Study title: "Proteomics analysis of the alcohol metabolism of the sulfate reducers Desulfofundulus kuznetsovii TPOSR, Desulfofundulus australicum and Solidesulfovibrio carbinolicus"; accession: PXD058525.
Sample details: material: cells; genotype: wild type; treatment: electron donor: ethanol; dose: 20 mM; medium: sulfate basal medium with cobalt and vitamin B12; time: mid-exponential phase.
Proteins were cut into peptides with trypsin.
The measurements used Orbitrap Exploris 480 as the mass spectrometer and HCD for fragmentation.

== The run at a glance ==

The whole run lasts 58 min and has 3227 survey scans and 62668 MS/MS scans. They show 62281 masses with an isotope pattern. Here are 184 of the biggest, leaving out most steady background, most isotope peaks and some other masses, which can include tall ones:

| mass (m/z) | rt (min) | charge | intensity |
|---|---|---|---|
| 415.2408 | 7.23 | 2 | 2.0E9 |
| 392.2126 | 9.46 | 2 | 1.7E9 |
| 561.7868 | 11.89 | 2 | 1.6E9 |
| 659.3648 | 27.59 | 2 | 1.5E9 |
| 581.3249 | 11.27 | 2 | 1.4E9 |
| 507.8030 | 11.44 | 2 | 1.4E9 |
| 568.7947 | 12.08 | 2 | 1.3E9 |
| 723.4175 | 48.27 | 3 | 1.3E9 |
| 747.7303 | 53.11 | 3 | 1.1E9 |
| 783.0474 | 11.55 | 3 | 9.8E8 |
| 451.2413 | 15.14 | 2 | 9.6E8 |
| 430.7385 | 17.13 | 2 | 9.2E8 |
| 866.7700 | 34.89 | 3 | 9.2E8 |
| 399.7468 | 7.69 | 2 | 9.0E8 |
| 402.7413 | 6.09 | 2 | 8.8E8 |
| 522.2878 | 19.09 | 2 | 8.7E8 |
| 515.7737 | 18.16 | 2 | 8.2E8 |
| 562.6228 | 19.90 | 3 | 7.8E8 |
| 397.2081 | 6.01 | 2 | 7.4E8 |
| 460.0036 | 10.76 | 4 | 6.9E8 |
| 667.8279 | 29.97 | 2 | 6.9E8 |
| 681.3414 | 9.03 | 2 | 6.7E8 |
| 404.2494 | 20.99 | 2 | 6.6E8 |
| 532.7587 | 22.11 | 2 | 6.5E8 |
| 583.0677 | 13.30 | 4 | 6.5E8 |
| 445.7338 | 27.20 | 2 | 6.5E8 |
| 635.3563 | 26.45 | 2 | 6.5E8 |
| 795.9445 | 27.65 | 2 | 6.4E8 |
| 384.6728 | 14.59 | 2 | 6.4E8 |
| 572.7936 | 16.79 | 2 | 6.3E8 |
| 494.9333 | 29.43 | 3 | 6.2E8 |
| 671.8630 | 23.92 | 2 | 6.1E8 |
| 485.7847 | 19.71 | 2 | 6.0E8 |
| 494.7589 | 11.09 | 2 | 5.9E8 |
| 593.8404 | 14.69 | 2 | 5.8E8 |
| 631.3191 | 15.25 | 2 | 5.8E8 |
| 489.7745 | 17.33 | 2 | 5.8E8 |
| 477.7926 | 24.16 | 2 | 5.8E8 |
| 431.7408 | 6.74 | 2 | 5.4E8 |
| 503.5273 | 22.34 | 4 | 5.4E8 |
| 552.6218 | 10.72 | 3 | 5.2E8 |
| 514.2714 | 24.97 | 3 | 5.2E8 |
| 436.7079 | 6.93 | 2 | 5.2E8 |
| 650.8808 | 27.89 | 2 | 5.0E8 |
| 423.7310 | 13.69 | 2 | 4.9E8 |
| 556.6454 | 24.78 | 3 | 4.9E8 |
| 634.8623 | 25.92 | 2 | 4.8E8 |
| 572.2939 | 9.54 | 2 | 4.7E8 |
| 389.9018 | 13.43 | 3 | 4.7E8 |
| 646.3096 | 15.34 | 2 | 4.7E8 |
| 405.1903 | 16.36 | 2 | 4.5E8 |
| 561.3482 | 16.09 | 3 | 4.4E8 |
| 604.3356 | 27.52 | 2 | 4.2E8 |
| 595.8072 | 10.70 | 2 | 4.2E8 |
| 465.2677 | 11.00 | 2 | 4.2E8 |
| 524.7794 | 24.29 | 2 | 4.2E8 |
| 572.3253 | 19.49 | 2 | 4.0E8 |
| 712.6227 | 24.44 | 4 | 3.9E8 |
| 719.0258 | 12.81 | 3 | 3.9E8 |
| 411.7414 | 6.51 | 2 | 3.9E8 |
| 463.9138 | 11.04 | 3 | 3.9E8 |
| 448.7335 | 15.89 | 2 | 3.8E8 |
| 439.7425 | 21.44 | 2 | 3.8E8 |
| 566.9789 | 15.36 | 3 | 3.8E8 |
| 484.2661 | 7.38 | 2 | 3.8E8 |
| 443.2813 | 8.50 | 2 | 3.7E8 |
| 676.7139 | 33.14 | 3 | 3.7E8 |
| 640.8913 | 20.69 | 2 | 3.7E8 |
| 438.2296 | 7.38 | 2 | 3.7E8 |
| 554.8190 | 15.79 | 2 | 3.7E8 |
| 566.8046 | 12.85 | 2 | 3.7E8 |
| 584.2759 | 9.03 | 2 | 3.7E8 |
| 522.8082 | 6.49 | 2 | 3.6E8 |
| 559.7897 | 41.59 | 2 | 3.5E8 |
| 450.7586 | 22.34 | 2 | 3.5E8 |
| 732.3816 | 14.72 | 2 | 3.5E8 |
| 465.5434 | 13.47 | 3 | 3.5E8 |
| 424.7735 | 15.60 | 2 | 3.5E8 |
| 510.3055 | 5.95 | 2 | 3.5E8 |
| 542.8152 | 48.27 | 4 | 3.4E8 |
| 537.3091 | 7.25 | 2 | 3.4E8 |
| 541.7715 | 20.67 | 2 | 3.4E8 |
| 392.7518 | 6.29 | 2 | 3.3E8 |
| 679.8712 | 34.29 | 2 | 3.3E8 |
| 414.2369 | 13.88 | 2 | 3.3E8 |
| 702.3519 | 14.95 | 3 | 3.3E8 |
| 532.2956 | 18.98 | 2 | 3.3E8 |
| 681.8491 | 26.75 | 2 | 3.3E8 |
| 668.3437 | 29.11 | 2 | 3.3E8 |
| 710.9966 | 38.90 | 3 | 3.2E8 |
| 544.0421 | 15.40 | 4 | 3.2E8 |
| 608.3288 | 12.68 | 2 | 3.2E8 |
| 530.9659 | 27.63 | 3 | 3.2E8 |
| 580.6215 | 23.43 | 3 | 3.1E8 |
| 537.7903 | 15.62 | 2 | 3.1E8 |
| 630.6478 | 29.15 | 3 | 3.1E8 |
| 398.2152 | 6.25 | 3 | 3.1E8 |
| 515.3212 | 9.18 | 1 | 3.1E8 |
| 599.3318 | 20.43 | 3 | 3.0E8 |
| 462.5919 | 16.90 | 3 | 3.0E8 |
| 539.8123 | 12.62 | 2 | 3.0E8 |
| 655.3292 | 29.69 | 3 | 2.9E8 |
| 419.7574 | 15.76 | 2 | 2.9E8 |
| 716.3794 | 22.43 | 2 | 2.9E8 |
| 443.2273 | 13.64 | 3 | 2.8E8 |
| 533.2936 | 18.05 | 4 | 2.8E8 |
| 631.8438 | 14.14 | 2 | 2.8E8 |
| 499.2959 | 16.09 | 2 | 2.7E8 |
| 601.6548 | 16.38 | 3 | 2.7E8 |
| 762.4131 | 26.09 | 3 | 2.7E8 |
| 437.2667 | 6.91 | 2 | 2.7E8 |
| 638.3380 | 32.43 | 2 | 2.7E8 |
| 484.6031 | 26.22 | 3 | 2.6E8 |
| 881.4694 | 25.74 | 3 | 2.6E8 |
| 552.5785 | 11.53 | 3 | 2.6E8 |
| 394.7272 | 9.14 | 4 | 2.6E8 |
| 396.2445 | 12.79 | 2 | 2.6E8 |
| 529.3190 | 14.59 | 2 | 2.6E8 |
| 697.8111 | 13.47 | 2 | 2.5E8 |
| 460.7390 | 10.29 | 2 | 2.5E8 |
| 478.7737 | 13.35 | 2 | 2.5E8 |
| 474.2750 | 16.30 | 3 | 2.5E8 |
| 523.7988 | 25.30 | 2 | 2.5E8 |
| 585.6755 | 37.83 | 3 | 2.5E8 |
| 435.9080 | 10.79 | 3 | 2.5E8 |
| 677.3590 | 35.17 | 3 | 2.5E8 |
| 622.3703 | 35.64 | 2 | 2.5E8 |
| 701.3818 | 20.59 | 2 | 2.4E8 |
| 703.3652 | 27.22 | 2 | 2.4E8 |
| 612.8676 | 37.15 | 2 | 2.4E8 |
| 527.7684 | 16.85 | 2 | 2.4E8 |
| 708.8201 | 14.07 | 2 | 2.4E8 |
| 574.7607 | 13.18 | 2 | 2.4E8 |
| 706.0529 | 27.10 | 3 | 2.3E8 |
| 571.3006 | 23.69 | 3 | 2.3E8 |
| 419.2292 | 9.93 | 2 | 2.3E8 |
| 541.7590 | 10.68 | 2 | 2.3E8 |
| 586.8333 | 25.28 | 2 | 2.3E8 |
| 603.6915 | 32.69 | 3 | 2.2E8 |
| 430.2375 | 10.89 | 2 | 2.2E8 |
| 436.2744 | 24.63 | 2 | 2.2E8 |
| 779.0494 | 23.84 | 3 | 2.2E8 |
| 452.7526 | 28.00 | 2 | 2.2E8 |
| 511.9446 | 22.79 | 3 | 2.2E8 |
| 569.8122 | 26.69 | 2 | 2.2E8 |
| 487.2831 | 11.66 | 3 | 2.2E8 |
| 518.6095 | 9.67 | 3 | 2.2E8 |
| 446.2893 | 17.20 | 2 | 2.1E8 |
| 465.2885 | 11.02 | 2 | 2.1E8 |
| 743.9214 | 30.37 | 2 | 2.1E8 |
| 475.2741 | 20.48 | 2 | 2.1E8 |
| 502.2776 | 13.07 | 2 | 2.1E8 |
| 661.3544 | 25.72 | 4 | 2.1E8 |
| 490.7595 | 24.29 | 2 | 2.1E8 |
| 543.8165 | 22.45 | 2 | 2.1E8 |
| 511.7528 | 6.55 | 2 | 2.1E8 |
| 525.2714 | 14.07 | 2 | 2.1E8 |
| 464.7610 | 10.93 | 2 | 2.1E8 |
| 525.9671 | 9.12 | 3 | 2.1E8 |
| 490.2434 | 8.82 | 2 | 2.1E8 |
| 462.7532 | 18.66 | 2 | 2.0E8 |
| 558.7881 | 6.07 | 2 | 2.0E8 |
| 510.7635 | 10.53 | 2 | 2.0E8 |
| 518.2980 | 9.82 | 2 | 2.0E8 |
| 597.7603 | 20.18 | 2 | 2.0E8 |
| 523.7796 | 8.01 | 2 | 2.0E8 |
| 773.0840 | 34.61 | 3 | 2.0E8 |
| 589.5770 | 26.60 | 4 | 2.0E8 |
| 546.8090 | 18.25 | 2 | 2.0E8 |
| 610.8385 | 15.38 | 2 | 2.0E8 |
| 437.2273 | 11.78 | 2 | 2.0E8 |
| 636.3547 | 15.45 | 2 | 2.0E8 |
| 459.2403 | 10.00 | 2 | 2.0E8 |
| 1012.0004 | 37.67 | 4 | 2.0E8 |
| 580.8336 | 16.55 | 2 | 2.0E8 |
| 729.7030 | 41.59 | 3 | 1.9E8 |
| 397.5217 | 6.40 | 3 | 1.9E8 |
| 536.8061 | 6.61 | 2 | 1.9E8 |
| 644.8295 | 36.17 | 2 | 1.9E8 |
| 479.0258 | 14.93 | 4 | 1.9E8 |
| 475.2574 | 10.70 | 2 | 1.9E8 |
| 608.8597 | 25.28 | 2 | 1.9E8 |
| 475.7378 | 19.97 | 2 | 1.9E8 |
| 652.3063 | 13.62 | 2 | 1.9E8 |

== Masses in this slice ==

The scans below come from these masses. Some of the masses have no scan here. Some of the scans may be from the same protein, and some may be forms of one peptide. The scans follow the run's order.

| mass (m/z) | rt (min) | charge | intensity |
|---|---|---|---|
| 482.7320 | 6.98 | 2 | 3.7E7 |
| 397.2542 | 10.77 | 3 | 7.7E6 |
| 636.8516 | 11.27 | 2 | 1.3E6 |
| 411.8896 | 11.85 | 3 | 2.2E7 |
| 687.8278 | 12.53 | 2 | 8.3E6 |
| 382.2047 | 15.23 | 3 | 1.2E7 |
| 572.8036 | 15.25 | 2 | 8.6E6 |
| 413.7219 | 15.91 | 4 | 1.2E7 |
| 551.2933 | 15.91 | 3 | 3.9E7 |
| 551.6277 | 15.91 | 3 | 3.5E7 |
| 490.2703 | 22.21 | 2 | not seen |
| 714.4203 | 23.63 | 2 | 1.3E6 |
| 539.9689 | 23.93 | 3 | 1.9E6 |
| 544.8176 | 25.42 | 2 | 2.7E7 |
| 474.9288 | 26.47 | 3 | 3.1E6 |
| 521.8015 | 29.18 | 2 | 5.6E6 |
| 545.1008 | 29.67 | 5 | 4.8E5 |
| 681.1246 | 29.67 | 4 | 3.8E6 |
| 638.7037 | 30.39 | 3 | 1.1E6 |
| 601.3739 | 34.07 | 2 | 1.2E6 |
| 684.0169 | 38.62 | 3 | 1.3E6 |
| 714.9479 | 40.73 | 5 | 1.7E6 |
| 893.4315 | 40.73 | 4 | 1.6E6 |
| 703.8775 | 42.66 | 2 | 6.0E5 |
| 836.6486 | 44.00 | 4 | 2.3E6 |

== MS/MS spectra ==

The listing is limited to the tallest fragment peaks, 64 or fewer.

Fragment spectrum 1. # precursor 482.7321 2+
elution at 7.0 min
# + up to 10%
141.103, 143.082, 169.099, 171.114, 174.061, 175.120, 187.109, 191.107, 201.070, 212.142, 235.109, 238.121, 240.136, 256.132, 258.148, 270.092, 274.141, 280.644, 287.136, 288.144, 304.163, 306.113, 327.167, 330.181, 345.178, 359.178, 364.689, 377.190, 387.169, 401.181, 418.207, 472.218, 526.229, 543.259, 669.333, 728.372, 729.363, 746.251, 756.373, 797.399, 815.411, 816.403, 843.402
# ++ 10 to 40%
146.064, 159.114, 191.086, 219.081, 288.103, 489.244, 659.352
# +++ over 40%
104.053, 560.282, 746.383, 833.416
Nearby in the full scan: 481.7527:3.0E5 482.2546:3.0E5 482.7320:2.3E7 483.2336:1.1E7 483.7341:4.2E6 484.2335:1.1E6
What each peak is:
| m/z | ion |
|---|---|
| 104.053 | M immonium |
| 143.082 | internal AA |
| 159.114 | internal SV-CO |
| 169.099 | internal SV-H2O |
| 171.114 | internal VA |
| 175.120 | y1 |
| 187.109 | internal SV |
| 191.086 | a2 |
| 201.070 | b2-H2O |
| 219.081 | b2 |
| 240.136 | internal SVA-H2O |
| 256.132 | internal SSV-H2O |
| 258.148 | internal SVA |
| 274.141 | internal SSV |
| 280.644 | y5 2+ |
| 287.136 | y2-NH3 |
| 288.103 | b3-H2O |
| 304.163 | y2 |
| 306.113 | b3 |
| 330.181 | y6 2+ |
| 345.178 | internal SSVA |
| 364.689 | y7-H2O 2+ |
| 387.169 | b4-H2O |
| 401.181 | y3-NH3 |
| 418.207 | y3 |
| 472.218 | y4-NH3 |
| 489.244 | y4 |
| 543.259 | y5-NH3 |
| 560.282 | y5 |
| 659.352 | y6 |
| 728.372 | y7-H2O |
| 729.363 | y7-NH3 |
| 746.383 | y7 |
| 815.411 | y8-H2O |
| 833.416 | y8 |
Leading candidate: MSSVAANER (high, 99%)

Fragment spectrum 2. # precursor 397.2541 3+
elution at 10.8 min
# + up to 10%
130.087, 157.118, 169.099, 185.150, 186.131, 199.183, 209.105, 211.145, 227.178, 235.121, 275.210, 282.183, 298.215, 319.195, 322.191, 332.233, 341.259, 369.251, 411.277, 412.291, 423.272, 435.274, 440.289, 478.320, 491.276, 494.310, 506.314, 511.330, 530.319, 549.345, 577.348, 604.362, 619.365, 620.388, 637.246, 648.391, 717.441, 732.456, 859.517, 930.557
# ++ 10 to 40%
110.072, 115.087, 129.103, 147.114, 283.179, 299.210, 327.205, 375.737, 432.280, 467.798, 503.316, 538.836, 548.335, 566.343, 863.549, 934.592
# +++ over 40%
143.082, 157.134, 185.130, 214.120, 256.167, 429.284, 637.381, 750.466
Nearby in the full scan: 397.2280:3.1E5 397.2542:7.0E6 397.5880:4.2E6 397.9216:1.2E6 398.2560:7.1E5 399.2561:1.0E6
What each peak is:
| m/z | ion |
|---|---|
| 110.072 | H immonium |
| 115.087 | internal AA-CO |
| 129.103 | y1-H2O |
| 130.087 | y1-NH3 |
| 143.082 | internal AA |
| 147.114 | y1 |
| 157.134 | a2 |
| 185.130 | b2 |
| 186.131 | b2 isotope |
| 199.183 | internal LL-CO |
| 209.105 | internal AH |
| 214.120 | internal AAA |
| 227.178 | internal LL |
| 235.121 | internal HP |
| 256.167 | b3 |
| 275.210 | y2 |
| 283.179 | internal PGK |
| 298.215 | internal ALL |
| 299.210 | a4 |
| 319.195 | y6 2+ |
| 322.191 | internal LAH |
| 327.205 | b4 |
| 332.233 | y3 |
| 369.251 | internal AALL |
| 375.737 | y7 2+ |
| 411.277 | y4-H2O |
| 412.291 | a5 |
| 429.284 | y4 |
| 432.280 | y8 2+ |
| 435.274 | internal LLAH |
| 440.289 | b5 |
| 467.798 | y9 2+ |
| 503.316 | y10 2+ |
| 530.319 | y11-NH3 2+ |
| 538.836 | y11 2+ |
| 566.343 | y5 |
| 637.381 | y6 |
| 750.466 | y7 |
| 863.549 | y8 |
| 934.592 | y9 |
Leading candidate: IAAALLAHPGKK (high, 99%)

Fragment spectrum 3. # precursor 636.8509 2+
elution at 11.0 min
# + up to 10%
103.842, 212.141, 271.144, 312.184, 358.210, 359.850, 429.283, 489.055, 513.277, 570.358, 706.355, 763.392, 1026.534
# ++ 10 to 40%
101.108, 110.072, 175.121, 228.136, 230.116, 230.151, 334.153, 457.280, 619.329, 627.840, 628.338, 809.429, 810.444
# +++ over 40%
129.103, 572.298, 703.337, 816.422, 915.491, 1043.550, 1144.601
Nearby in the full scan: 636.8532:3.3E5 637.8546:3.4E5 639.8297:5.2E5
What each peak is:
| m/z | ion |
|---|---|
| 101.108 | a1 |
| 110.072 | H immonium |
| 175.121 | y1 |
| 212.141 | b2-H2O |
| 228.136 | internal QV |
| 230.116 | internal TQ |
| 230.151 | b2 |
| 312.184 | y2 |
| 358.210 | b3 |
| 429.283 | a4 |
| 457.280 | b4 |
| 570.358 | b5 |
| 572.298 | y4 |
| 627.840 | precursor-H2O 2+ |
| 628.338 | precursor-NH3 2+ |
| 703.337 | y5 |
| 816.422 | y6 |
| 915.491 | y7 |
| 1026.534 | y8-NH3 |
| 1043.550 | y8 |
| 1144.601 | y9 |
Leading candidate: KTQVIMPYHR (high, 99%)

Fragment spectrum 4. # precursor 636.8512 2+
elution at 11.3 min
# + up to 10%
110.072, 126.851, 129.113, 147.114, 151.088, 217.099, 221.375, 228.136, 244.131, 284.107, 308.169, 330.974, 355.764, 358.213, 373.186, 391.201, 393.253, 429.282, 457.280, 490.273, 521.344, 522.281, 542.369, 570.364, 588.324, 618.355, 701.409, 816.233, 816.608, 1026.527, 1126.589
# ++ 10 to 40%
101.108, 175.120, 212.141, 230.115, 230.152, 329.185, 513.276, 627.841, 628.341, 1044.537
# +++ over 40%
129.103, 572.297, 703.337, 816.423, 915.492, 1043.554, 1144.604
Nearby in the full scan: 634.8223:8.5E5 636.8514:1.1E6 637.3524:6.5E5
Same precursor as scan 3 and at about the same time. Recurring here: that scan's b5, y1, y4, y5, y6, y7, y8 and y9.
What each peak is:
| m/z | ion |
|---|---|
| 101.108 | a1 |
| 110.072 | H immonium |
| 129.113 | R immonium |
| 175.120 | y1 |
| 212.141 | b2-H2O |
| 228.136 | internal QV |
| 230.115 | internal TQ |
| 230.152 | b2 |
| 329.185 | internal TQV |
| 358.213 | b3 |
| 429.282 | a4 |
| 457.280 | b4 |
| 522.281 | y8 2+ |
| 542.369 | a5 |
| 570.364 | b5 |
| 572.297 | y4 |
| 627.841 | precursor-H2O 2+ |
| 628.341 | precursor-NH3 2+ |
| 701.409 | b6 |
| 703.337 | y5 |
| 816.423 | y6 |
| 915.492 | y7 |
| 1026.527 | y8-NH3 |
| 1043.554 | y8 |
| 1126.589 | y9-H2O |
| 1144.604 | y9 |
Leading candidate: KTQVIMPYHR (high, 99%)

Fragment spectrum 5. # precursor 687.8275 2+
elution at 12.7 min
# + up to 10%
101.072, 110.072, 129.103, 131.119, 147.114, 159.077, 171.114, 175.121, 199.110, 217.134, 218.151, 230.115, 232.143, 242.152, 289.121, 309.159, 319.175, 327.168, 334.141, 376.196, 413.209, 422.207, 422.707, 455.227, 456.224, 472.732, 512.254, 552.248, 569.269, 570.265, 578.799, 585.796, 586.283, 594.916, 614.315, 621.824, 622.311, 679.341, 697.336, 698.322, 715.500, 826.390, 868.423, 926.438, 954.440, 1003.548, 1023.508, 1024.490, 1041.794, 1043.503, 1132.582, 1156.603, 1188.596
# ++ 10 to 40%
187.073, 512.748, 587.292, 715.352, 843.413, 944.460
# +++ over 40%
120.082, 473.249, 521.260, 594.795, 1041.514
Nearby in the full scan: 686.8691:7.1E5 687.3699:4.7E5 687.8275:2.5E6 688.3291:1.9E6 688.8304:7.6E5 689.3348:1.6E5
What each peak is:
| m/z | ion |
|---|---|
| 101.072 | Q immonium |
| 120.082 | F immonium |
| 159.077 | a2 |
| 171.114 | internal PT-CO |
| 175.121 | y1 |
| 187.073 | b2 |
| 199.110 | internal PT |
| 230.115 | internal TQ |
| 232.143 | y2 |
| 309.159 | internal PTQ-H2O |
| 319.175 | y3 |
| 327.168 | internal PTQ |
| 334.141 | b3 |
| 376.196 | y4 |
| 413.209 | y8-H2O 2+ |
| 422.207 | y8 2+ |
| 455.227 | internal PTQQ |
| 456.224 | y5-NH3 |
| 472.732 | y9 2+ |
| 473.249 | y5 |
| 512.254 | y10-H2O 2+ |
| 512.748 | y10-NH3 2+ |
| 521.260 | y10 2+ |
| 569.269 | internal PTQQN |
| 570.265 | y6-NH3 |
| 585.796 | y11-H2O 2+ |
| 586.283 | y11-NH3 2+ |
| 587.292 | y6 |
| 594.795 | y11 2+ |
| 697.336 | y7-H2O |
| 698.322 | y7-NH3 |
| 715.352 | y7 |
| 826.390 | y8-NH3 |
| 843.413 | y8 |
| 944.460 | y9 |
| 1023.508 | y10-H2O |
| 1024.490 | y10-NH3 |
| 1041.514 | y10 |
Leading candidate: GEFPTQQNPGSGR (high, 99%)

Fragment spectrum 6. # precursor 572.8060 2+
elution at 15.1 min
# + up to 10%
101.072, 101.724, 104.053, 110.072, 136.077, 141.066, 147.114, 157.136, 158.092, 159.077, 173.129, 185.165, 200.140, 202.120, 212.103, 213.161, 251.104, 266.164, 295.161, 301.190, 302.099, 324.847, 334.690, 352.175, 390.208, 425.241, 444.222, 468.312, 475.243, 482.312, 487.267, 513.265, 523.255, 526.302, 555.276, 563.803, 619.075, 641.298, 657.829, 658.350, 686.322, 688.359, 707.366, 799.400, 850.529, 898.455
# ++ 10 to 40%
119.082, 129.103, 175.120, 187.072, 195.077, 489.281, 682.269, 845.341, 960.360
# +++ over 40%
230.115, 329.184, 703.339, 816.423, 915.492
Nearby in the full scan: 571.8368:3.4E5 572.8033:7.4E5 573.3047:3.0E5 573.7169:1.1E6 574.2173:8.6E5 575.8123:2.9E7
Relative to scan 3, this peptide measures about 128.09 Da lighter. Recurring here: scan 3's y1, y5, y6 and y7. Moved by the same mass: scan 3's b3 to 230.115 (b2 here), b4 to 329.184 (b3 here).
What each peak is:
| m/z | ion |
|---|---|
| 101.072 | Q immonium |
| 104.053 | M immonium |
| 110.072 | H immonium |
| 136.077 | Y immonium |
| 158.092 | y1-NH3 |
| 175.120 | y1 |
| 185.165 | internal VI-CO |
| 202.120 | a2 |
| 212.103 | b2-H2O |
| 213.161 | internal VI |
| 230.115 | b2 |
| 301.190 | a3 |
| 329.184 | b3 |
| 352.175 | y5 2+ |
| 425.241 | b4-NH3 |
| 475.243 | y3 |
| 555.276 | y4-NH3 |
| 563.803 | precursor-H2O 2+ |
| 703.339 | y5 |
| 799.400 | y6-NH3 |
| 816.423 | y6 |
| 915.492 | y7 |
Leading candidate: TQVIMPYHR (high, 99%)

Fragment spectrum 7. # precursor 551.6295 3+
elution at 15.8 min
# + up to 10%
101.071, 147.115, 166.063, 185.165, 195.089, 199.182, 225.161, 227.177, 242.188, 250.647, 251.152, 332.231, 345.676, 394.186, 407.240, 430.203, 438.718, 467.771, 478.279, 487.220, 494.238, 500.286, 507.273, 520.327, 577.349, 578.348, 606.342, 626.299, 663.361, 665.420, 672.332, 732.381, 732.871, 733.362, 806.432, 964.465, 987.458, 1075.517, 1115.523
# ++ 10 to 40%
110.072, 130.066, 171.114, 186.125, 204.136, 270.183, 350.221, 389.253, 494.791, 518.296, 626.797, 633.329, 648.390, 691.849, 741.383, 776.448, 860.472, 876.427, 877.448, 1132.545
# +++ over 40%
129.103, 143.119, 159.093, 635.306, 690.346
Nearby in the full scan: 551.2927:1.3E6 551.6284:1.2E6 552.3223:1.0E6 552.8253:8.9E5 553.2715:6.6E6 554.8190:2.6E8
What each peak is:
| m/z | ion |
|---|---|
| 101.071 | Q immonium |
| 110.072 | H immonium |
| 129.103 | y1-H2O |
| 143.119 | a2 |
| 147.115 | y1 |
| 159.093 | W immonium |
| 171.114 | b2 |
| 186.125 | y2-H2O |
| 195.089 | internal HG |
| 204.136 | y2 |
| 242.188 | a3 |
| 250.647 | y5-H2O 2+ |
| 251.152 | internal IH |
| 270.183 | b3 |
| 332.231 | y3 |
| 345.676 | y7 2+ |
| 350.221 | internal VIH |
| 389.253 | y4 |
| 394.186 | internal HGAQ |
| 407.240 | internal VIHG |
| 430.203 | y8-NH3 2+ |
| 438.718 | y8 2+ |
| 494.238 | y9-NH3 2+ |
| 500.286 | y5-H2O |
| 518.296 | y5 |
| 520.327 | b5 |
| 577.349 | b6 |
| 578.348 | b6 isotope |
| 626.299 | y12-H2O 2+ |
| 626.797 | y12-NH3 2+ |
| 633.329 | y6 |
| 635.306 | y12 2+ |
| 648.390 | b7 |
| 672.332 | y7-H2O |
| 690.346 | y7 |
| 691.849 | y13 2+ |
| 732.381 | y14-H2O 2+ |
| 732.871 | y14-NH3 2+ |
| 741.383 | y14 2+ |
| 776.448 | b8 |
| 876.427 | y8 |
| 987.458 | y9-NH3 |
| 1075.517 | y10 |
| 1115.523 | y11-NH3 |
| 1132.545 | y11 |
Leading candidate: GIVIHGAQWGDEGKGK picked at isotope +1 (high, 99%)

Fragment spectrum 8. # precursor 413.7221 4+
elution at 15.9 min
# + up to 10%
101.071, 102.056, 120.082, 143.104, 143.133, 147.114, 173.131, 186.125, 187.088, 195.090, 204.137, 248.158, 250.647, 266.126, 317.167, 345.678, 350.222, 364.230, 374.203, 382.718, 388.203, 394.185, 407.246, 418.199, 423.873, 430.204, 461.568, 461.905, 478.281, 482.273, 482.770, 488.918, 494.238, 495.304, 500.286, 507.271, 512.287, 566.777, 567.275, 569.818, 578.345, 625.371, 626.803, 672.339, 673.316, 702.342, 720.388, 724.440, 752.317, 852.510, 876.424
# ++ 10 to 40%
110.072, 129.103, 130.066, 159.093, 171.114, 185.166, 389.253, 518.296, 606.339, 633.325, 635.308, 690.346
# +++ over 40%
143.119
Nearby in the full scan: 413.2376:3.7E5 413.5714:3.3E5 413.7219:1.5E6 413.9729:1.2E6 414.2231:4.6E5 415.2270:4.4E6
What each peak is:
| m/z | ion |
|---|---|
| 101.071 | Q immonium |
| 102.056 | E immonium |
| 110.072 | H immonium |
| 129.103 | y1-H2O |
| 143.119 | a2 |
| 147.114 | y1 |
| 159.093 | W immonium |
| 171.114 | b2 |
| 186.125 | y2-H2O |
| 195.090 | internal HG |
| 204.137 | y2 |
| 250.647 | y5-H2O 2+ |
| 266.126 | internal HGA |
| 317.167 | y6 2+ |
| 345.678 | y7 2+ |
| 350.222 | internal VIH |
| 389.253 | y4 |
| 394.185 | internal HGAQ |
| 407.246 | internal VIHG |
| 423.873 | y12 3+ |
| 430.204 | y8-NH3 2+ |
| 461.568 | y13 3+ |
| 461.905 | y13 3+ isotope |
| 494.238 | y9-NH3 2+ |
| 500.286 | y5-H2O |
| 518.296 | y5 |
| 566.777 | y11 2+ |
| 567.275 | y11 2+ isotope |
| 633.325 | y6 |
| 635.308 | y12 2+ |
| 672.339 | y7-H2O |
| 673.316 | y7-NH3 |
| 690.346 | y7 |
| 876.424 | y8 |
Leading candidate: GIVIHGAQWGDEGKGK (high, 99%)

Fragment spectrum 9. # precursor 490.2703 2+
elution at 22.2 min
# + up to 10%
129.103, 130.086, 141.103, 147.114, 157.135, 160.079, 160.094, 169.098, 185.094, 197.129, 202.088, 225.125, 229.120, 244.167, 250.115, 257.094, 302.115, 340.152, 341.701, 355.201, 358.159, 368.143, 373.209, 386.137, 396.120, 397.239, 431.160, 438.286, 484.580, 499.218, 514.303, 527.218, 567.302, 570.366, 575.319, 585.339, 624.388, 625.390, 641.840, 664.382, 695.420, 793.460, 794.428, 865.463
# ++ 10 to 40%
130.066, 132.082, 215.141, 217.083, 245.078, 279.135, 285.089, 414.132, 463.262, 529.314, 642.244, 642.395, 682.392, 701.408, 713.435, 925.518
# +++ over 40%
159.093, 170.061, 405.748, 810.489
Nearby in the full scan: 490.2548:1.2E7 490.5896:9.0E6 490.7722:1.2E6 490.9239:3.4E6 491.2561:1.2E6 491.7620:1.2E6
What each peak is: none
Leading candidate: no confident match

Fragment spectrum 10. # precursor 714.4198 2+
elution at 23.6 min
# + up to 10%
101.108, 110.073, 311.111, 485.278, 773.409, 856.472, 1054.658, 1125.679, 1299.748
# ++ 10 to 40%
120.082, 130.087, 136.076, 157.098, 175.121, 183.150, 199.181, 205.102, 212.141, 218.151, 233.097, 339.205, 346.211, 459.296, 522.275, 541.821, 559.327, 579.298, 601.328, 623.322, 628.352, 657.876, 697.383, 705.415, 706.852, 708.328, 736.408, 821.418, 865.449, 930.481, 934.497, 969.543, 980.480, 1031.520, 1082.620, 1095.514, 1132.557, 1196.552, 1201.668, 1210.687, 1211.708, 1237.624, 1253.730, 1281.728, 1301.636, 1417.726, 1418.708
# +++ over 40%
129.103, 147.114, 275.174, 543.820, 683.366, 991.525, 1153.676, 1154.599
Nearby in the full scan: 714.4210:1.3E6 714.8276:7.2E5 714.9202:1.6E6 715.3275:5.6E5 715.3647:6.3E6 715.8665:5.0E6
What each peak is:
| m/z | ion |
|---|---|
| 101.108 | K immonium |
| 129.103 | y1-H2O |
| 130.087 | y1-NH3 |
| 147.114 | y1 |
| 199.181 | a2 |
| 218.151 | y2 |
| 275.174 | y3 |
| 346.211 | y4 |
| 459.296 | y5 |
| 485.278 | b9 2+ |
| 541.821 | b10 2+ |
| 543.820 | y11 2+ |
| 601.328 | y12 2+ |
| 657.876 | y13 2+ |
| 705.415 | precursor-H2O 2+ |
| 969.543 | b9 |
| 1082.620 | b10 |
| 1153.676 | b11 |
| 1201.668 | y12 |
| 1210.687 | b12 |
| 1253.730 | a13 |
| 1281.728 | b13 |
Leading candidate: LLDGARETLLAGAK (high, 99%)
Likely co-fragmented peptide: TMTDDEITSM[Oxidation]LR (2+), giving y1 175.121, b2 233.097, y4 522.275, y5 623.322, y6 736.408, y7 865.449, y8 980.480, y10 1196.552

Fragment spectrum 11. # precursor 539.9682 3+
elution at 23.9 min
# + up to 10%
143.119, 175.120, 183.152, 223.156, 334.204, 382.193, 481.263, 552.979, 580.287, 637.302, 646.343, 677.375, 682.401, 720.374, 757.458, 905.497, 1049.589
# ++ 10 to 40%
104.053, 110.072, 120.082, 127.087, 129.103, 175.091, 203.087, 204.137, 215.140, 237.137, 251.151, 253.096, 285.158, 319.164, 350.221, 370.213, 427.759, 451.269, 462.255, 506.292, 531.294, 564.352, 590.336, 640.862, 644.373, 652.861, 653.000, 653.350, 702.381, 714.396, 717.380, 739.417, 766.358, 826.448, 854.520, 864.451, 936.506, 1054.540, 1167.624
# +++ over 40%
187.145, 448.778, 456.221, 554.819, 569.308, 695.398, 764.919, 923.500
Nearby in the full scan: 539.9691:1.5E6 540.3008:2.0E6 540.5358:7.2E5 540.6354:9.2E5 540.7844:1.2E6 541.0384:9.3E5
What each peak is:
| m/z | ion |
|---|---|
| 104.053 | M immonium |
| 110.072 | H immonium |
| 129.103 | y1-H2O |
| 187.145 | a2 |
| 204.137 | y2 |
| 215.140 | b2 |
| 223.156 | internal HL-CO |
| 237.137 | internal VH |
| 251.151 | internal HL |
| 253.096 | internal HD |
| 285.158 | y5 2+ |
| 319.164 | y3 |
| 350.221 | internal IVH |
| 370.213 | y7 2+ |
| 382.193 | internal HLM |
| 451.269 | b4 |
| 456.221 | y4 |
| 462.255 | y9 2+ |
| 481.263 | internal VHLM |
| 564.352 | b5 |
| 569.308 | y5 |
| 677.375 | b6-H2O |
| 682.401 | y6 |
| 695.398 | b6 |
| 702.381 | y13 2+ |
| 739.417 | y7 |
| 826.448 | y8 |
| 905.497 | y9-H2O |
| 923.500 | y9 |
| 936.506 | b9 |
| 1049.589 | b10 |
| 1054.540 | y10 |
| 1167.624 | y11 |
Leading candidate: TIVHLMPSGILHDGK (high, 99%)
Likely co-fragmented peptide: HAQTAAGEPLLDQLR (3+), giving y1 175.120, y4 531.294, b6 580.287, y5 644.373, y6 757.458, b8 766.358, y7 854.520

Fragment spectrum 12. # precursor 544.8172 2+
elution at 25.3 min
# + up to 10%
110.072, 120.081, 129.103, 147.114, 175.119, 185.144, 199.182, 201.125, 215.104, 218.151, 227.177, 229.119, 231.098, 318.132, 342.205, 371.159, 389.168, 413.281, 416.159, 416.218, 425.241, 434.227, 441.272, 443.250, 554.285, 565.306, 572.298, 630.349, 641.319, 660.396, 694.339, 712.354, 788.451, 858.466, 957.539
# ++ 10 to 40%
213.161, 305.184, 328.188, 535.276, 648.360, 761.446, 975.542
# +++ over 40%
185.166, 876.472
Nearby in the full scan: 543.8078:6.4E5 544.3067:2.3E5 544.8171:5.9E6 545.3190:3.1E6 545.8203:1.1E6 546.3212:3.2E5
What each peak is:
| m/z | ion |
|---|---|
| 129.103 | y1-H2O |
| 147.114 | y1 |
| 185.166 | a2 |
| 199.182 | internal LL-CO |
| 201.125 | y2-NH3 |
| 213.161 | b2 |
| 215.104 | internal VD |
| 218.151 | y2 |
| 227.177 | internal LL |
| 229.119 | internal DL |
| 231.098 | internal TE |
| 305.184 | y3 |
| 318.132 | internal TES |
| 328.188 | b3 |
| 342.205 | internal DLL |
| 389.168 | internal TESA |
| 413.281 | a4 |
| 416.218 | y4-H2O |
| 434.227 | y4 |
| 441.272 | b4 |
| 443.250 | internal DLLT |
| 535.276 | y5 |
| 630.349 | y6-H2O |
| 648.360 | y6 |
| 761.446 | y7 |
| 858.466 | y8-H2O |
| 876.472 | y8 |
| 957.539 | y9-H2O |
| 975.542 | y9 |
Leading candidate: IVDLLTESAK (high, 99%)

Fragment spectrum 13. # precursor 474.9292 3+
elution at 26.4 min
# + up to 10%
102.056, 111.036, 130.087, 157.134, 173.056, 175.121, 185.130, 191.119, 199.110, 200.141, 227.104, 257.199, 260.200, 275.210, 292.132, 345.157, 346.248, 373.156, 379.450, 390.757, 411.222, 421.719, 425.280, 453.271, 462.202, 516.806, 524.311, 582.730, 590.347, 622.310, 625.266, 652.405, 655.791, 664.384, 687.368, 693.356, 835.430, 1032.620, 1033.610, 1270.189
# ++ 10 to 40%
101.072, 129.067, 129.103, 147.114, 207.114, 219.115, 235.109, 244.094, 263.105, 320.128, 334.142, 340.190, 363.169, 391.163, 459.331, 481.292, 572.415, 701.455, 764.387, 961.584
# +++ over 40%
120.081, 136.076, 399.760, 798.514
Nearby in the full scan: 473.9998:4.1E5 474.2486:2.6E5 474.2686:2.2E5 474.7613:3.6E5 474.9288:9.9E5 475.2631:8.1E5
What each peak is:
| m/z | ion |
|---|---|
| 101.072 | a2 |
| 102.056 | E immonium |
| 120.081 | F immonium |
| 129.067 | b2 |
| 129.103 | y1-H2O |
| 130.087 | y1-NH3 |
| 136.076 | Y immonium |
| 147.114 | y1 |
| 157.134 | internal LA-CO |
| 173.056 | internal GD |
| 185.130 | internal LA |
| 191.119 | internal FA-CO |
| 199.110 | internal PE-CO |
| 200.141 | internal AK |
| 207.114 | internal AY-CO |
| 219.115 | internal FA |
| 227.104 | internal PE |
| 235.109 | internal AY |
| 244.094 | b3 |
| 257.199 | y2-H2O |
| 263.105 | internal DF |
| 275.210 | y2 |
| 320.128 | internal GDF |
| 334.142 | internal DFA |
| 340.190 | internal PEL |
| 346.248 | y3 |
| 363.169 | a4 |
| 373.156 | b4-H2O |
| 390.757 | y7-H2O 2+ |
| 391.163 | b4 |
| 399.760 | y7 2+ |
| 453.271 | internal PELL |
| 459.331 | y4 |
| 462.202 | b5 |
| 481.292 | y8 2+ |
| 516.806 | y9 2+ |
| 524.311 | internal PELLA |
| 572.415 | y5 |
| 590.347 | y10 2+ |
| 625.266 | b6 |
| 652.405 | internal PELLAK |
| 701.455 | y6 |
| 798.514 | y7 |
| 961.584 | y8 |
| 1032.620 | y9 |
Leading candidate: AGDFAYPELLAKK (high, 99%)

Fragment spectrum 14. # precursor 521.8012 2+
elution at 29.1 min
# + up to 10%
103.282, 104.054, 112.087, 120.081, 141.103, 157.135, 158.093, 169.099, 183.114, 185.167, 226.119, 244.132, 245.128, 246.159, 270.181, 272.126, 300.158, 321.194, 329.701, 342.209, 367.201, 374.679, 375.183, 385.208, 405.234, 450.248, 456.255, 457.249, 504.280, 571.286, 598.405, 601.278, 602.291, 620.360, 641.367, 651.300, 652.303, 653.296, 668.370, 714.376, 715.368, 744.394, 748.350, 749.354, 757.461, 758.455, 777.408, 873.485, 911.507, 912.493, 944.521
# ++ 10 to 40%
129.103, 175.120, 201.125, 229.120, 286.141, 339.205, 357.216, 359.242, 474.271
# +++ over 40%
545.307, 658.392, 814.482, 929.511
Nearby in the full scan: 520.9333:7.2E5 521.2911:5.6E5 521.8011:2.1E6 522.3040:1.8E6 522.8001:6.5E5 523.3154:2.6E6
What each peak is:
| m/z | ion |
|---|---|
| 112.087 | R-NH3 immonium |
| 158.093 | y1-NH3 |
| 175.120 | y1 |
| 201.125 | a2 |
| 229.120 | b2 |
| 246.159 | y2 |
| 270.181 | internal GVL |
| 272.126 | internal DGV |
| 286.141 | b3 |
| 300.158 | internal LAD |
| 329.701 | y6 2+ |
| 359.242 | y3 |
| 367.201 | b4-H2O |
| 385.208 | b4 |
| 456.255 | y4-H2O |
| 474.271 | y4 |
| 545.307 | y5 |
| 641.367 | y6-NH3 |
| 658.392 | y6 |
| 757.461 | y7 |
| 814.482 | y8 |
| 911.507 | y9-H2O |
| 929.511 | y9 |
Leading candidate: IDGVLADLAR (high, 99%)
Likely co-fragmented peptide: KLDDELVPMDMVR (3+), giving b3 357.216, y5 651.300, b6 714.376, y6 748.350

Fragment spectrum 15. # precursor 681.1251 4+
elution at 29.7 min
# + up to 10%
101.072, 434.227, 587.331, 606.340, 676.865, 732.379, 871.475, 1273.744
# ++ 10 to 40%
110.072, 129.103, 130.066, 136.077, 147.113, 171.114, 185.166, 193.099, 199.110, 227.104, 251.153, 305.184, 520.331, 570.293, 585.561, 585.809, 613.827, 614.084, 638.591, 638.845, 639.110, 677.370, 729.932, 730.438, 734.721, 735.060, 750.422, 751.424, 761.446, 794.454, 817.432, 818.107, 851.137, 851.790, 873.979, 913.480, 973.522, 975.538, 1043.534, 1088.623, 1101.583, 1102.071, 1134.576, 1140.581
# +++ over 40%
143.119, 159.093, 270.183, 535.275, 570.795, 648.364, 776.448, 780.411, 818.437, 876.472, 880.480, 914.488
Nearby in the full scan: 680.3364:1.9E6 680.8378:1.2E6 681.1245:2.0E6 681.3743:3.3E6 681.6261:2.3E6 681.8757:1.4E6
Compared with scan 8, the neutral mass is about 1069.61 Da heavier. The peaks in common include that scan's b2 and y1. Moved by the same mass, divided by the ion's charge: scan 8's y2 to 1273.744 (y12 here), y7 2+ to 880.480 (y17 2+ here), y11 2+ to 1101.583 (y21 2+ here), y12 3+ to 780.411 (y22 3+ here), y13 3+ to 818.107 (y23 3+ here).
What each peak is:
| m/z | ion |
|---|---|
| 101.072 | Q immonium |
| 110.072 | H immonium |
| 129.103 | y1-H2O |
| 143.119 | a2 |
| 147.113 | y1 |
| 159.093 | W immonium |
| 171.114 | b2 |
| 251.153 | internal IH |
| 270.183 | b3 |
| 305.184 | y3 |
| 434.227 | y4 |
| 520.331 | b5 |
| 535.275 | y5 |
| 613.827 | y23 4+ |
| 614.084 | y23 4+ isotope |
| 648.364 | y6 |
| 676.865 | precursor-NH3 4+ |
| 729.932 | y14 2+ |
| 730.438 | y14 2+ isotope |
| 734.721 | y21 3+ |
| 735.060 | y21 3+ isotope |
| 761.446 | y7 |
| 776.448 | b8 |
| 780.411 | y22 3+ |
| 794.454 | y15 2+ |
| 817.432 | b16 2+ |
| 818.107 | y23 3+ |
| 818.437 | y23 3+ isotope |
| 851.137 | y24 3+ |
| 871.475 | y17-H2O 2+ |
| 873.979 | b17 2+ |
| 876.472 | y8 |
| 880.480 | y17 2+ |
| 973.522 | y18 2+ |
| 975.538 | y9 |
| 1088.623 | y10 |
| 1101.583 | y21 2+ |
| 1134.576 | b11 |
| 1273.744 | y12 |
Leading candidate: GIVIHGAQWGDEGKGKIVDLLTESAK (high, 99%)

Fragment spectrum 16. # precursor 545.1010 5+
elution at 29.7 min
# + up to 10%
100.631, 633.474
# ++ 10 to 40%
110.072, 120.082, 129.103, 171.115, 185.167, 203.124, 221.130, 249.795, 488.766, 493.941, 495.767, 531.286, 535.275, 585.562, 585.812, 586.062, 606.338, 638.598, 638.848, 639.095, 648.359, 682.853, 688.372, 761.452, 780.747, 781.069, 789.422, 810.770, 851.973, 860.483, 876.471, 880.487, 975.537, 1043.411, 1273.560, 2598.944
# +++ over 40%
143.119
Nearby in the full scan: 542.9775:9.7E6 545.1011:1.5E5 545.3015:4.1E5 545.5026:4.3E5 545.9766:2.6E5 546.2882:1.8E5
Same neutral mass as scan 15, at another charge and at about the same time. The peaks in common include that scan's b2, y5, y6, y7, y8, y9 and y17 2+.
What each peak is:
| m/z | ion |
|---|---|
| 110.072 | H immonium |
| 129.103 | y1-H2O |
| 143.119 | a2 |
| 171.115 | b2 |
| 535.275 | y5 |
| 648.359 | y6 |
| 761.452 | y7 |
| 851.973 | y16 2+ |
| 876.471 | y8 |
| 880.487 | y17 2+ |
| 975.537 | y9 |
Leading candidate: GIVIHGAQWGDEGKGKIVDLLTESAK (fairly high, 90%)

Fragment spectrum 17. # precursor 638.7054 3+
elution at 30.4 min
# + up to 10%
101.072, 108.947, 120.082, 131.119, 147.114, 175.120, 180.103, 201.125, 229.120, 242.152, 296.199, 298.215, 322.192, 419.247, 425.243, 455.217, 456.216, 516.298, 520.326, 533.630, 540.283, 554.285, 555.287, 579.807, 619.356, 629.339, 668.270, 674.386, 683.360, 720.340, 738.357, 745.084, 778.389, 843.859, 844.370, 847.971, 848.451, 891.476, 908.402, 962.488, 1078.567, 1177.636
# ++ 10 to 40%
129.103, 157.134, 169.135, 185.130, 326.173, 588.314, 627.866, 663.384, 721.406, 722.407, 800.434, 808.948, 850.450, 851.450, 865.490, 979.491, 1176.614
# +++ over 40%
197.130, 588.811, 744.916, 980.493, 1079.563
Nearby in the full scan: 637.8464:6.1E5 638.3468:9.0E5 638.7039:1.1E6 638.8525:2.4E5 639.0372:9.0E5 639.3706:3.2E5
What each peak is:
| m/z | ion |
|---|---|
| 101.072 | Q immonium |
| 157.134 | a2 |
| 175.120 | y1 |
| 185.130 | b2 |
| 298.215 | b3 |
| 619.356 | y11-NH3 2+ |
| 627.866 | y11 2+ |
| 663.384 | y12 2+ |
| 674.386 | y6 |
| 744.916 | y13 2+ |
| 800.434 | y14-NH3 2+ |
| 808.948 | y14 2+ |
| 865.490 | y15 2+ |
Leading candidate: ALLQYAPIRVDSAIVER (fairly high, 90%)
Likely co-fragmented peptide: SDHDAAALDKLDFPPFR (3+), giving y2 322.192, y4 516.298, b7 668.270, y6 778.389, y7 891.476

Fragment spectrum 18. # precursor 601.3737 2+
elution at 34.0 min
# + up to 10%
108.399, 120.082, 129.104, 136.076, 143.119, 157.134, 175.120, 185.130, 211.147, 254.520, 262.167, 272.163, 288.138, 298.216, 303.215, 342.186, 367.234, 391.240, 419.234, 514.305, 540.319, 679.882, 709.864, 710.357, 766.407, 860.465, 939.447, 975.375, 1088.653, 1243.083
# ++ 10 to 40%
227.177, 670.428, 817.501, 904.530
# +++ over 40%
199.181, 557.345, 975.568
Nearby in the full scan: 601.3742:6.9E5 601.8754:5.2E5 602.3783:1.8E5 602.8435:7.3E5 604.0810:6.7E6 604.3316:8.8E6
What each peak is:
| m/z | ion |
|---|---|
| 120.082 | F immonium |
| 157.134 | internal IA-CO |
| 175.120 | y1 |
| 185.130 | internal IA |
| 199.181 | a2 |
| 211.147 | internal LP |
| 227.177 | b2 |
| 272.163 | internal IAS |
| 298.216 | b3 |
| 367.234 | b4-H2O |
| 419.234 | internal IASF |
| 514.305 | b5-H2O |
| 540.319 | y5-NH3 |
| 557.345 | y5 |
| 670.428 | y6 |
| 817.501 | y7 |
| 904.530 | y8 |
| 975.568 | y9 |
| 1088.653 | y10 |
Leading candidate: IIASFLPTAIR (high, 99%)

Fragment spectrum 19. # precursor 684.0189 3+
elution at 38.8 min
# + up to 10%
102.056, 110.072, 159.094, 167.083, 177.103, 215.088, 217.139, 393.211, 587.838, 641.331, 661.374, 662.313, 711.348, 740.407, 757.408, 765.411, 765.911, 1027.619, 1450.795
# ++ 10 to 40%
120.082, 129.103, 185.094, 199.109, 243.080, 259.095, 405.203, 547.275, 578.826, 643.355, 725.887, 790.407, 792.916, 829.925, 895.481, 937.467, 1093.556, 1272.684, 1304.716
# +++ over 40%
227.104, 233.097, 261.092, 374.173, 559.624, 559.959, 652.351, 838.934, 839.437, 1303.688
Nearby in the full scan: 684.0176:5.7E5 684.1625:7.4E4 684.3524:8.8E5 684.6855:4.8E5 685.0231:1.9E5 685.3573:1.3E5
What each peak is:
| m/z | ion |
|---|---|
| 102.056 | a1 |
| 120.082 | F immonium |
| 199.109 | internal PE-CO |
| 227.104 | internal PE |
| 233.097 | a2 |
| 243.080 | b2-H2O |
| 259.095 | y2-H2O |
| 261.092 | b2 |
| 374.173 | b3 |
| 405.203 | y3 |
| 547.275 | y5 |
| 559.624 | y15 3+ |
| 559.959 | y15 3+ isotope |
| 641.331 | internal PEFPLG |
| 643.355 | y12-H2O 2+ |
| 652.351 | y12 2+ |
| 725.887 | y13 2+ |
| 790.407 | y7 |
| 829.925 | y15-H2O 2+ |
| 838.934 | y15 2+ |
| 839.437 | y15 2+ isotope |
| 895.481 | y16 2+ |
| 937.467 | y8 |
| 1093.556 | y10 |
| 1303.688 | y12 |
Leading candidate: EMIPEFPLGVFKDAAKEE (high, 99%)

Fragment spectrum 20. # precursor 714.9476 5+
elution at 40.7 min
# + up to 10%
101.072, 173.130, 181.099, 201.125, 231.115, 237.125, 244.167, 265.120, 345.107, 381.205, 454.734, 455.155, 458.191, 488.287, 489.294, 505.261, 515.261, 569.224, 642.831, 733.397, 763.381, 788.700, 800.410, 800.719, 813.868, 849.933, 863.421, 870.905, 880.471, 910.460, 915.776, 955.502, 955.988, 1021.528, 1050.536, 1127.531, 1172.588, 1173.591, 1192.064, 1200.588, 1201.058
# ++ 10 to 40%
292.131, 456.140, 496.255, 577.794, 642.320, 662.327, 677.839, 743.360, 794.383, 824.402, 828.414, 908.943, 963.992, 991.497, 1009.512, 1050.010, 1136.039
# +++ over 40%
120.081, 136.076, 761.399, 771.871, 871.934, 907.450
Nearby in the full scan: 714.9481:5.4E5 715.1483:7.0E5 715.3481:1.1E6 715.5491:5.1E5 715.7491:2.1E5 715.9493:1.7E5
What each peak is:
| m/z | ion |
|---|---|
| 101.072 | Q immonium |
| 120.081 | F immonium |
| 136.076 | Y immonium |
| 173.130 | internal SI-CO |
| 181.099 | y3 2+ |
| 201.125 | internal SI |
| 237.125 | internal TY-CO |
| 265.120 | internal TY |
| 292.131 | internal YQ |
| 345.107 | internal GDGD |
| 381.205 | b7 2+ |
| 454.734 | b8 2+ |
| 496.255 | b9-H2O 2+ |
| 505.261 | b9 2+ |
| 515.261 | b5 |
| 577.794 | y10 2+ |
| 642.320 | y11 2+ |
| 662.327 | b6 |
| 677.839 | y12 2+ |
| 743.360 | y13 2+ |
| 761.399 | b7 |
| 771.871 | y14 2+ |
| 813.868 | b15-H2O 2+ |
| 828.414 | y15 2+ |
| 863.421 | y16-NH3 2+ |
| 870.905 | b16-NH3 2+ |
| 871.934 | y16 2+ |
| 907.450 | y17 2+ |
| 910.460 | y8 |
| 963.992 | y18 2+ |
| 991.497 | b9-H2O |
| 1009.512 | b9 |
| 1050.010 | y20 2+ |
| 1127.531 | y22-NH3 2+ |
| 1136.039 | y22 2+ |
| 1172.588 | b10 |
| 1173.591 | b10 isotope |
Leading candidate: ARTDAFVFTYQGDGDLASIGMAEIMHAANRGER (high, 99%)

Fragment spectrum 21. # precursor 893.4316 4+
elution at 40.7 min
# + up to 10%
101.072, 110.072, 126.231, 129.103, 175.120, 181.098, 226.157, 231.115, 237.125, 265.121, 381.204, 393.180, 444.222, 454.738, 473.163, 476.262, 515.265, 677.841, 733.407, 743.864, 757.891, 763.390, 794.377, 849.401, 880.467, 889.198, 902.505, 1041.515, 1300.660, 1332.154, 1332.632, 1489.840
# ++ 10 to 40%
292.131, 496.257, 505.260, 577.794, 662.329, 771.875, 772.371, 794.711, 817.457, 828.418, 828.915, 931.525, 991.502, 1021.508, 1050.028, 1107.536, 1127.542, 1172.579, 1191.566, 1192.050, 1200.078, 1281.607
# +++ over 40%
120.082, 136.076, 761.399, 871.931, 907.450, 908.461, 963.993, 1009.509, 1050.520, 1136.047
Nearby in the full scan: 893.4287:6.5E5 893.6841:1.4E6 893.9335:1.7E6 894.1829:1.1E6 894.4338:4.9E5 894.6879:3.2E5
Same neutral mass as scan 20, at another charge and at about the same time. Shared peaks include scan 20's y12 2+, y14 2+, y15 2+, y16 2+, y17 2+, y18 2+, y20 2+ and y22 2+.
What each peak is:
| m/z | ion |
|---|---|
| 101.072 | Q immonium |
| 110.072 | H immonium |
| 120.082 | F immonium |
| 136.076 | Y immonium |
| 175.120 | y1 |
| 181.098 | y3 2+ |
| 237.125 | internal TY-CO |
| 265.121 | internal TY |
| 292.131 | internal YQ |
| 381.204 | b7 2+ |
| 393.180 | internal TYQ |
| 444.222 | b4 |
| 454.738 | b8 2+ |
| 496.257 | b9-H2O 2+ |
| 505.260 | b9 2+ |
| 515.265 | b5 |
| 577.794 | y10 2+ |
| 662.329 | b6 |
| 677.841 | y12 2+ |
| 733.407 | a7 |
| 761.399 | b7 |
| 771.875 | y14 2+ |
| 772.371 | y14 2+ isotope |
| 828.418 | y15 2+ |
| 828.915 | y15 2+ isotope |
| 871.931 | y16 2+ |
| 907.450 | y17 2+ |
| 908.461 | b8 |
| 963.993 | y18 2+ |
| 991.502 | b9-H2O |
| 1009.509 | b9 |
| 1021.508 | y19 2+ |
| 1041.515 | y9 |
| 1050.028 | y20 2+ |
| 1107.536 | y21 2+ |
| 1127.542 | y22-NH3 2+ |
| 1136.047 | y22 2+ |
| 1172.579 | b10 |
| 1191.566 | y23-NH3 2+ |
| 1200.078 | y23 2+ |
| 1281.607 | y24 2+ |
| 1300.660 | b11 |
| 1332.154 | y25 2+ |
Leading candidate: ARTDAFVFTYQGDGDLASIGMAEIMHAANRGER (high, 99%)

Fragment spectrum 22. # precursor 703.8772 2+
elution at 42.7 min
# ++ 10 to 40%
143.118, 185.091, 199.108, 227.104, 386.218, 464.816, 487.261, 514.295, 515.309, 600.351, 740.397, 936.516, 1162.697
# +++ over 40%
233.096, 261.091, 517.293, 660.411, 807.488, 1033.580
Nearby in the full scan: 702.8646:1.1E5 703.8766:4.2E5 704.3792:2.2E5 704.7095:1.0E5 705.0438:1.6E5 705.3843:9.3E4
What each peak is:
| m/z | ion |
|---|---|
| 199.108 | internal PE-CO |
| 227.104 | internal PE |
| 233.096 | a2 |
| 261.091 | b2 |
| 487.261 | internal IPEF |
| 517.293 | y9 2+ |
| 660.411 | y6 |
| 807.488 | y7 |
| 936.516 | y8 |
| 1033.580 | y9 |
Leading candidate: EMIPEFPLGVFK (fairly high, 90%)

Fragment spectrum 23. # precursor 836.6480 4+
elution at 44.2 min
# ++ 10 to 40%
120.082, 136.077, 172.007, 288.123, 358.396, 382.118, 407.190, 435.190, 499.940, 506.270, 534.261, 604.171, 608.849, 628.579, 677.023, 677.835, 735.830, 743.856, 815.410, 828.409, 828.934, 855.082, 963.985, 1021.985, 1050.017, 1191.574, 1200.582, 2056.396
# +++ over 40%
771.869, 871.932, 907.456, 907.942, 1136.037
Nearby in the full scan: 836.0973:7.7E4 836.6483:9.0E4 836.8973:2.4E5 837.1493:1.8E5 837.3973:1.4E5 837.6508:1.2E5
Compared with scan 21, this peptide measures about 227.13 Da lighter. Shared peaks include scan 21's y12 2+, y14 2+, y15 2+, y16 2+, y17 2+, y18 2+, y20 2+ and y22 2+. Shifted by that mass: that scan's b5 to 288.123 (b3 here), b6 to 435.190 (b4 here), b7 to 534.261 (b5 here).
What each peak is:
| m/z | ion |
|---|---|
| 120.082 | F immonium |
| 136.077 | Y immonium |
| 288.123 | b3 |
| 435.190 | b4 |
| 534.261 | b5 |
| 677.835 | y12 2+ |
| 771.869 | y14 2+ |
| 828.409 | y15 2+ |
| 871.932 | y16 2+ |
| 907.456 | y17 2+ |
| 963.985 | y18 2+ |
| 1050.017 | y20 2+ |
| 1136.037 | y22 2+ |
| 1191.574 | y23-NH3 2+ |
Leading candidate: TDAFVFTYQGDGDLASIGMAEIMHAANRGER (fairly high, 90%)

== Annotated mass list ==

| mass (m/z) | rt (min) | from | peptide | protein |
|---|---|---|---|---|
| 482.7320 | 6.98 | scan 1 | MSSVAANER | 2-oxoglutarate oxidoreductase (A0A4P6HTL9) |
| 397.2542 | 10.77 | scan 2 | IAAALLAHPGKK | Alcohol dehydrogenase (A0A4V0YR64) |
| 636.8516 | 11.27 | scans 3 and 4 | KTQVIMPYHR | purA |
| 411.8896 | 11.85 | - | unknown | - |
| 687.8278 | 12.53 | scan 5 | GEFPTQQNPGSGR | purA |
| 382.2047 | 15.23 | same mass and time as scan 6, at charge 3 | TQVIMPYHR | purA |
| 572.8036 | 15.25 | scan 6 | TQVIMPYHR | purA |
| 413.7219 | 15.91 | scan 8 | GIVIHGAQWGDEGKGK | purA |
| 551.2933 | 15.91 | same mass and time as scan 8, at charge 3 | GIVIHGAQWGDEGKGK | purA |
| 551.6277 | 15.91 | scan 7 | GIVIHGAQWGDEGKGK picked at isotope +1 | purA |
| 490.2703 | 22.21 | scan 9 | unknown | - |
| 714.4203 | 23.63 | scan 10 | LLDGARETLLAGAK | purA |
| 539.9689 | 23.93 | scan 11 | TIVHLMPSGILHDGK | purA |
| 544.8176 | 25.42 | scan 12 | IVDLLTESAK | purA |
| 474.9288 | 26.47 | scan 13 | AGDFAYPELLAKK | purA |
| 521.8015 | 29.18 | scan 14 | IDGVLADLAR | Alcohol dehydrogenase (A0A4V0YR64) |
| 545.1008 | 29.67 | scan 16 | GIVIHGAQWGDEGKGKIVDLLTESAK | purA |
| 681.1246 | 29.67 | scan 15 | GIVIHGAQWGDEGKGKIVDLLTESAK | purA |
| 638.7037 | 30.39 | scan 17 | ALLQYAPIRVDSAIVER | Alcohol dehydrogenase (A0A4V0YR64) |
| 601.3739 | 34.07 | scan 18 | IIASFLPTAIR | Alcohol dehydrogenase (A0A4V0YR64) |
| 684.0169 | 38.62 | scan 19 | EMIPEFPLGVFKDAAKEE | 2-oxoglutarate oxidoreductase (A0A4P6HTL9) |
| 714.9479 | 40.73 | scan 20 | ARTDAFVFTYQGDGDLASIGMAEIMHAANRGER | 2-oxoglutarate oxidoreductase (A0A4P6HTL9) |
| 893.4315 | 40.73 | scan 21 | ARTDAFVFTYQGDGDLASIGMAEIMHAANRGER | 2-oxoglutarate oxidoreductase (A0A4P6HTL9) |
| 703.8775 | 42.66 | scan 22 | EMIPEFPLGVFK | 2-oxoglutarate oxidoreductase (A0A4P6HTL9) |
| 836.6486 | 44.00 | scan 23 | TDAFVFTYQGDGDLASIGMAEIMHAANRGER | 2-oxoglutarate oxidoreductase (A0A4P6HTL9) |

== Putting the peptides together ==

- Scans 1, 19, 20, 21, 22 and 23: 5 peptides of 2-oxoglutarate oxidoreductase (C3Y92_16770, A0A4P6HTL9, Solidesulfovibrio carbinolicus). These scans cover residues 84-116, 221-229 and 233-250 of its 250 residues.
- Scans 2, 14, 17 and 18: 4 peptides of Alcohol dehydrogenase (C3Y92_16320, A0A4V0YR64, Solidesulfovibrio carbinolicus). These scans cover residues 33-42, 120-131, 236-246 and 377-393 of its 399 residues.
- Scans 3, 4, 5, 6, 7, 8, 10, 11, 12, 13, 15 and 16: 9 peptides of Adenylosuccinate synthetase (purA, A0A4P6HPE7, Solidesulfovibrio carbinolicus). These scans cover residues 2-40, 62-76, 115-138 and 161-173 of its 438 residues.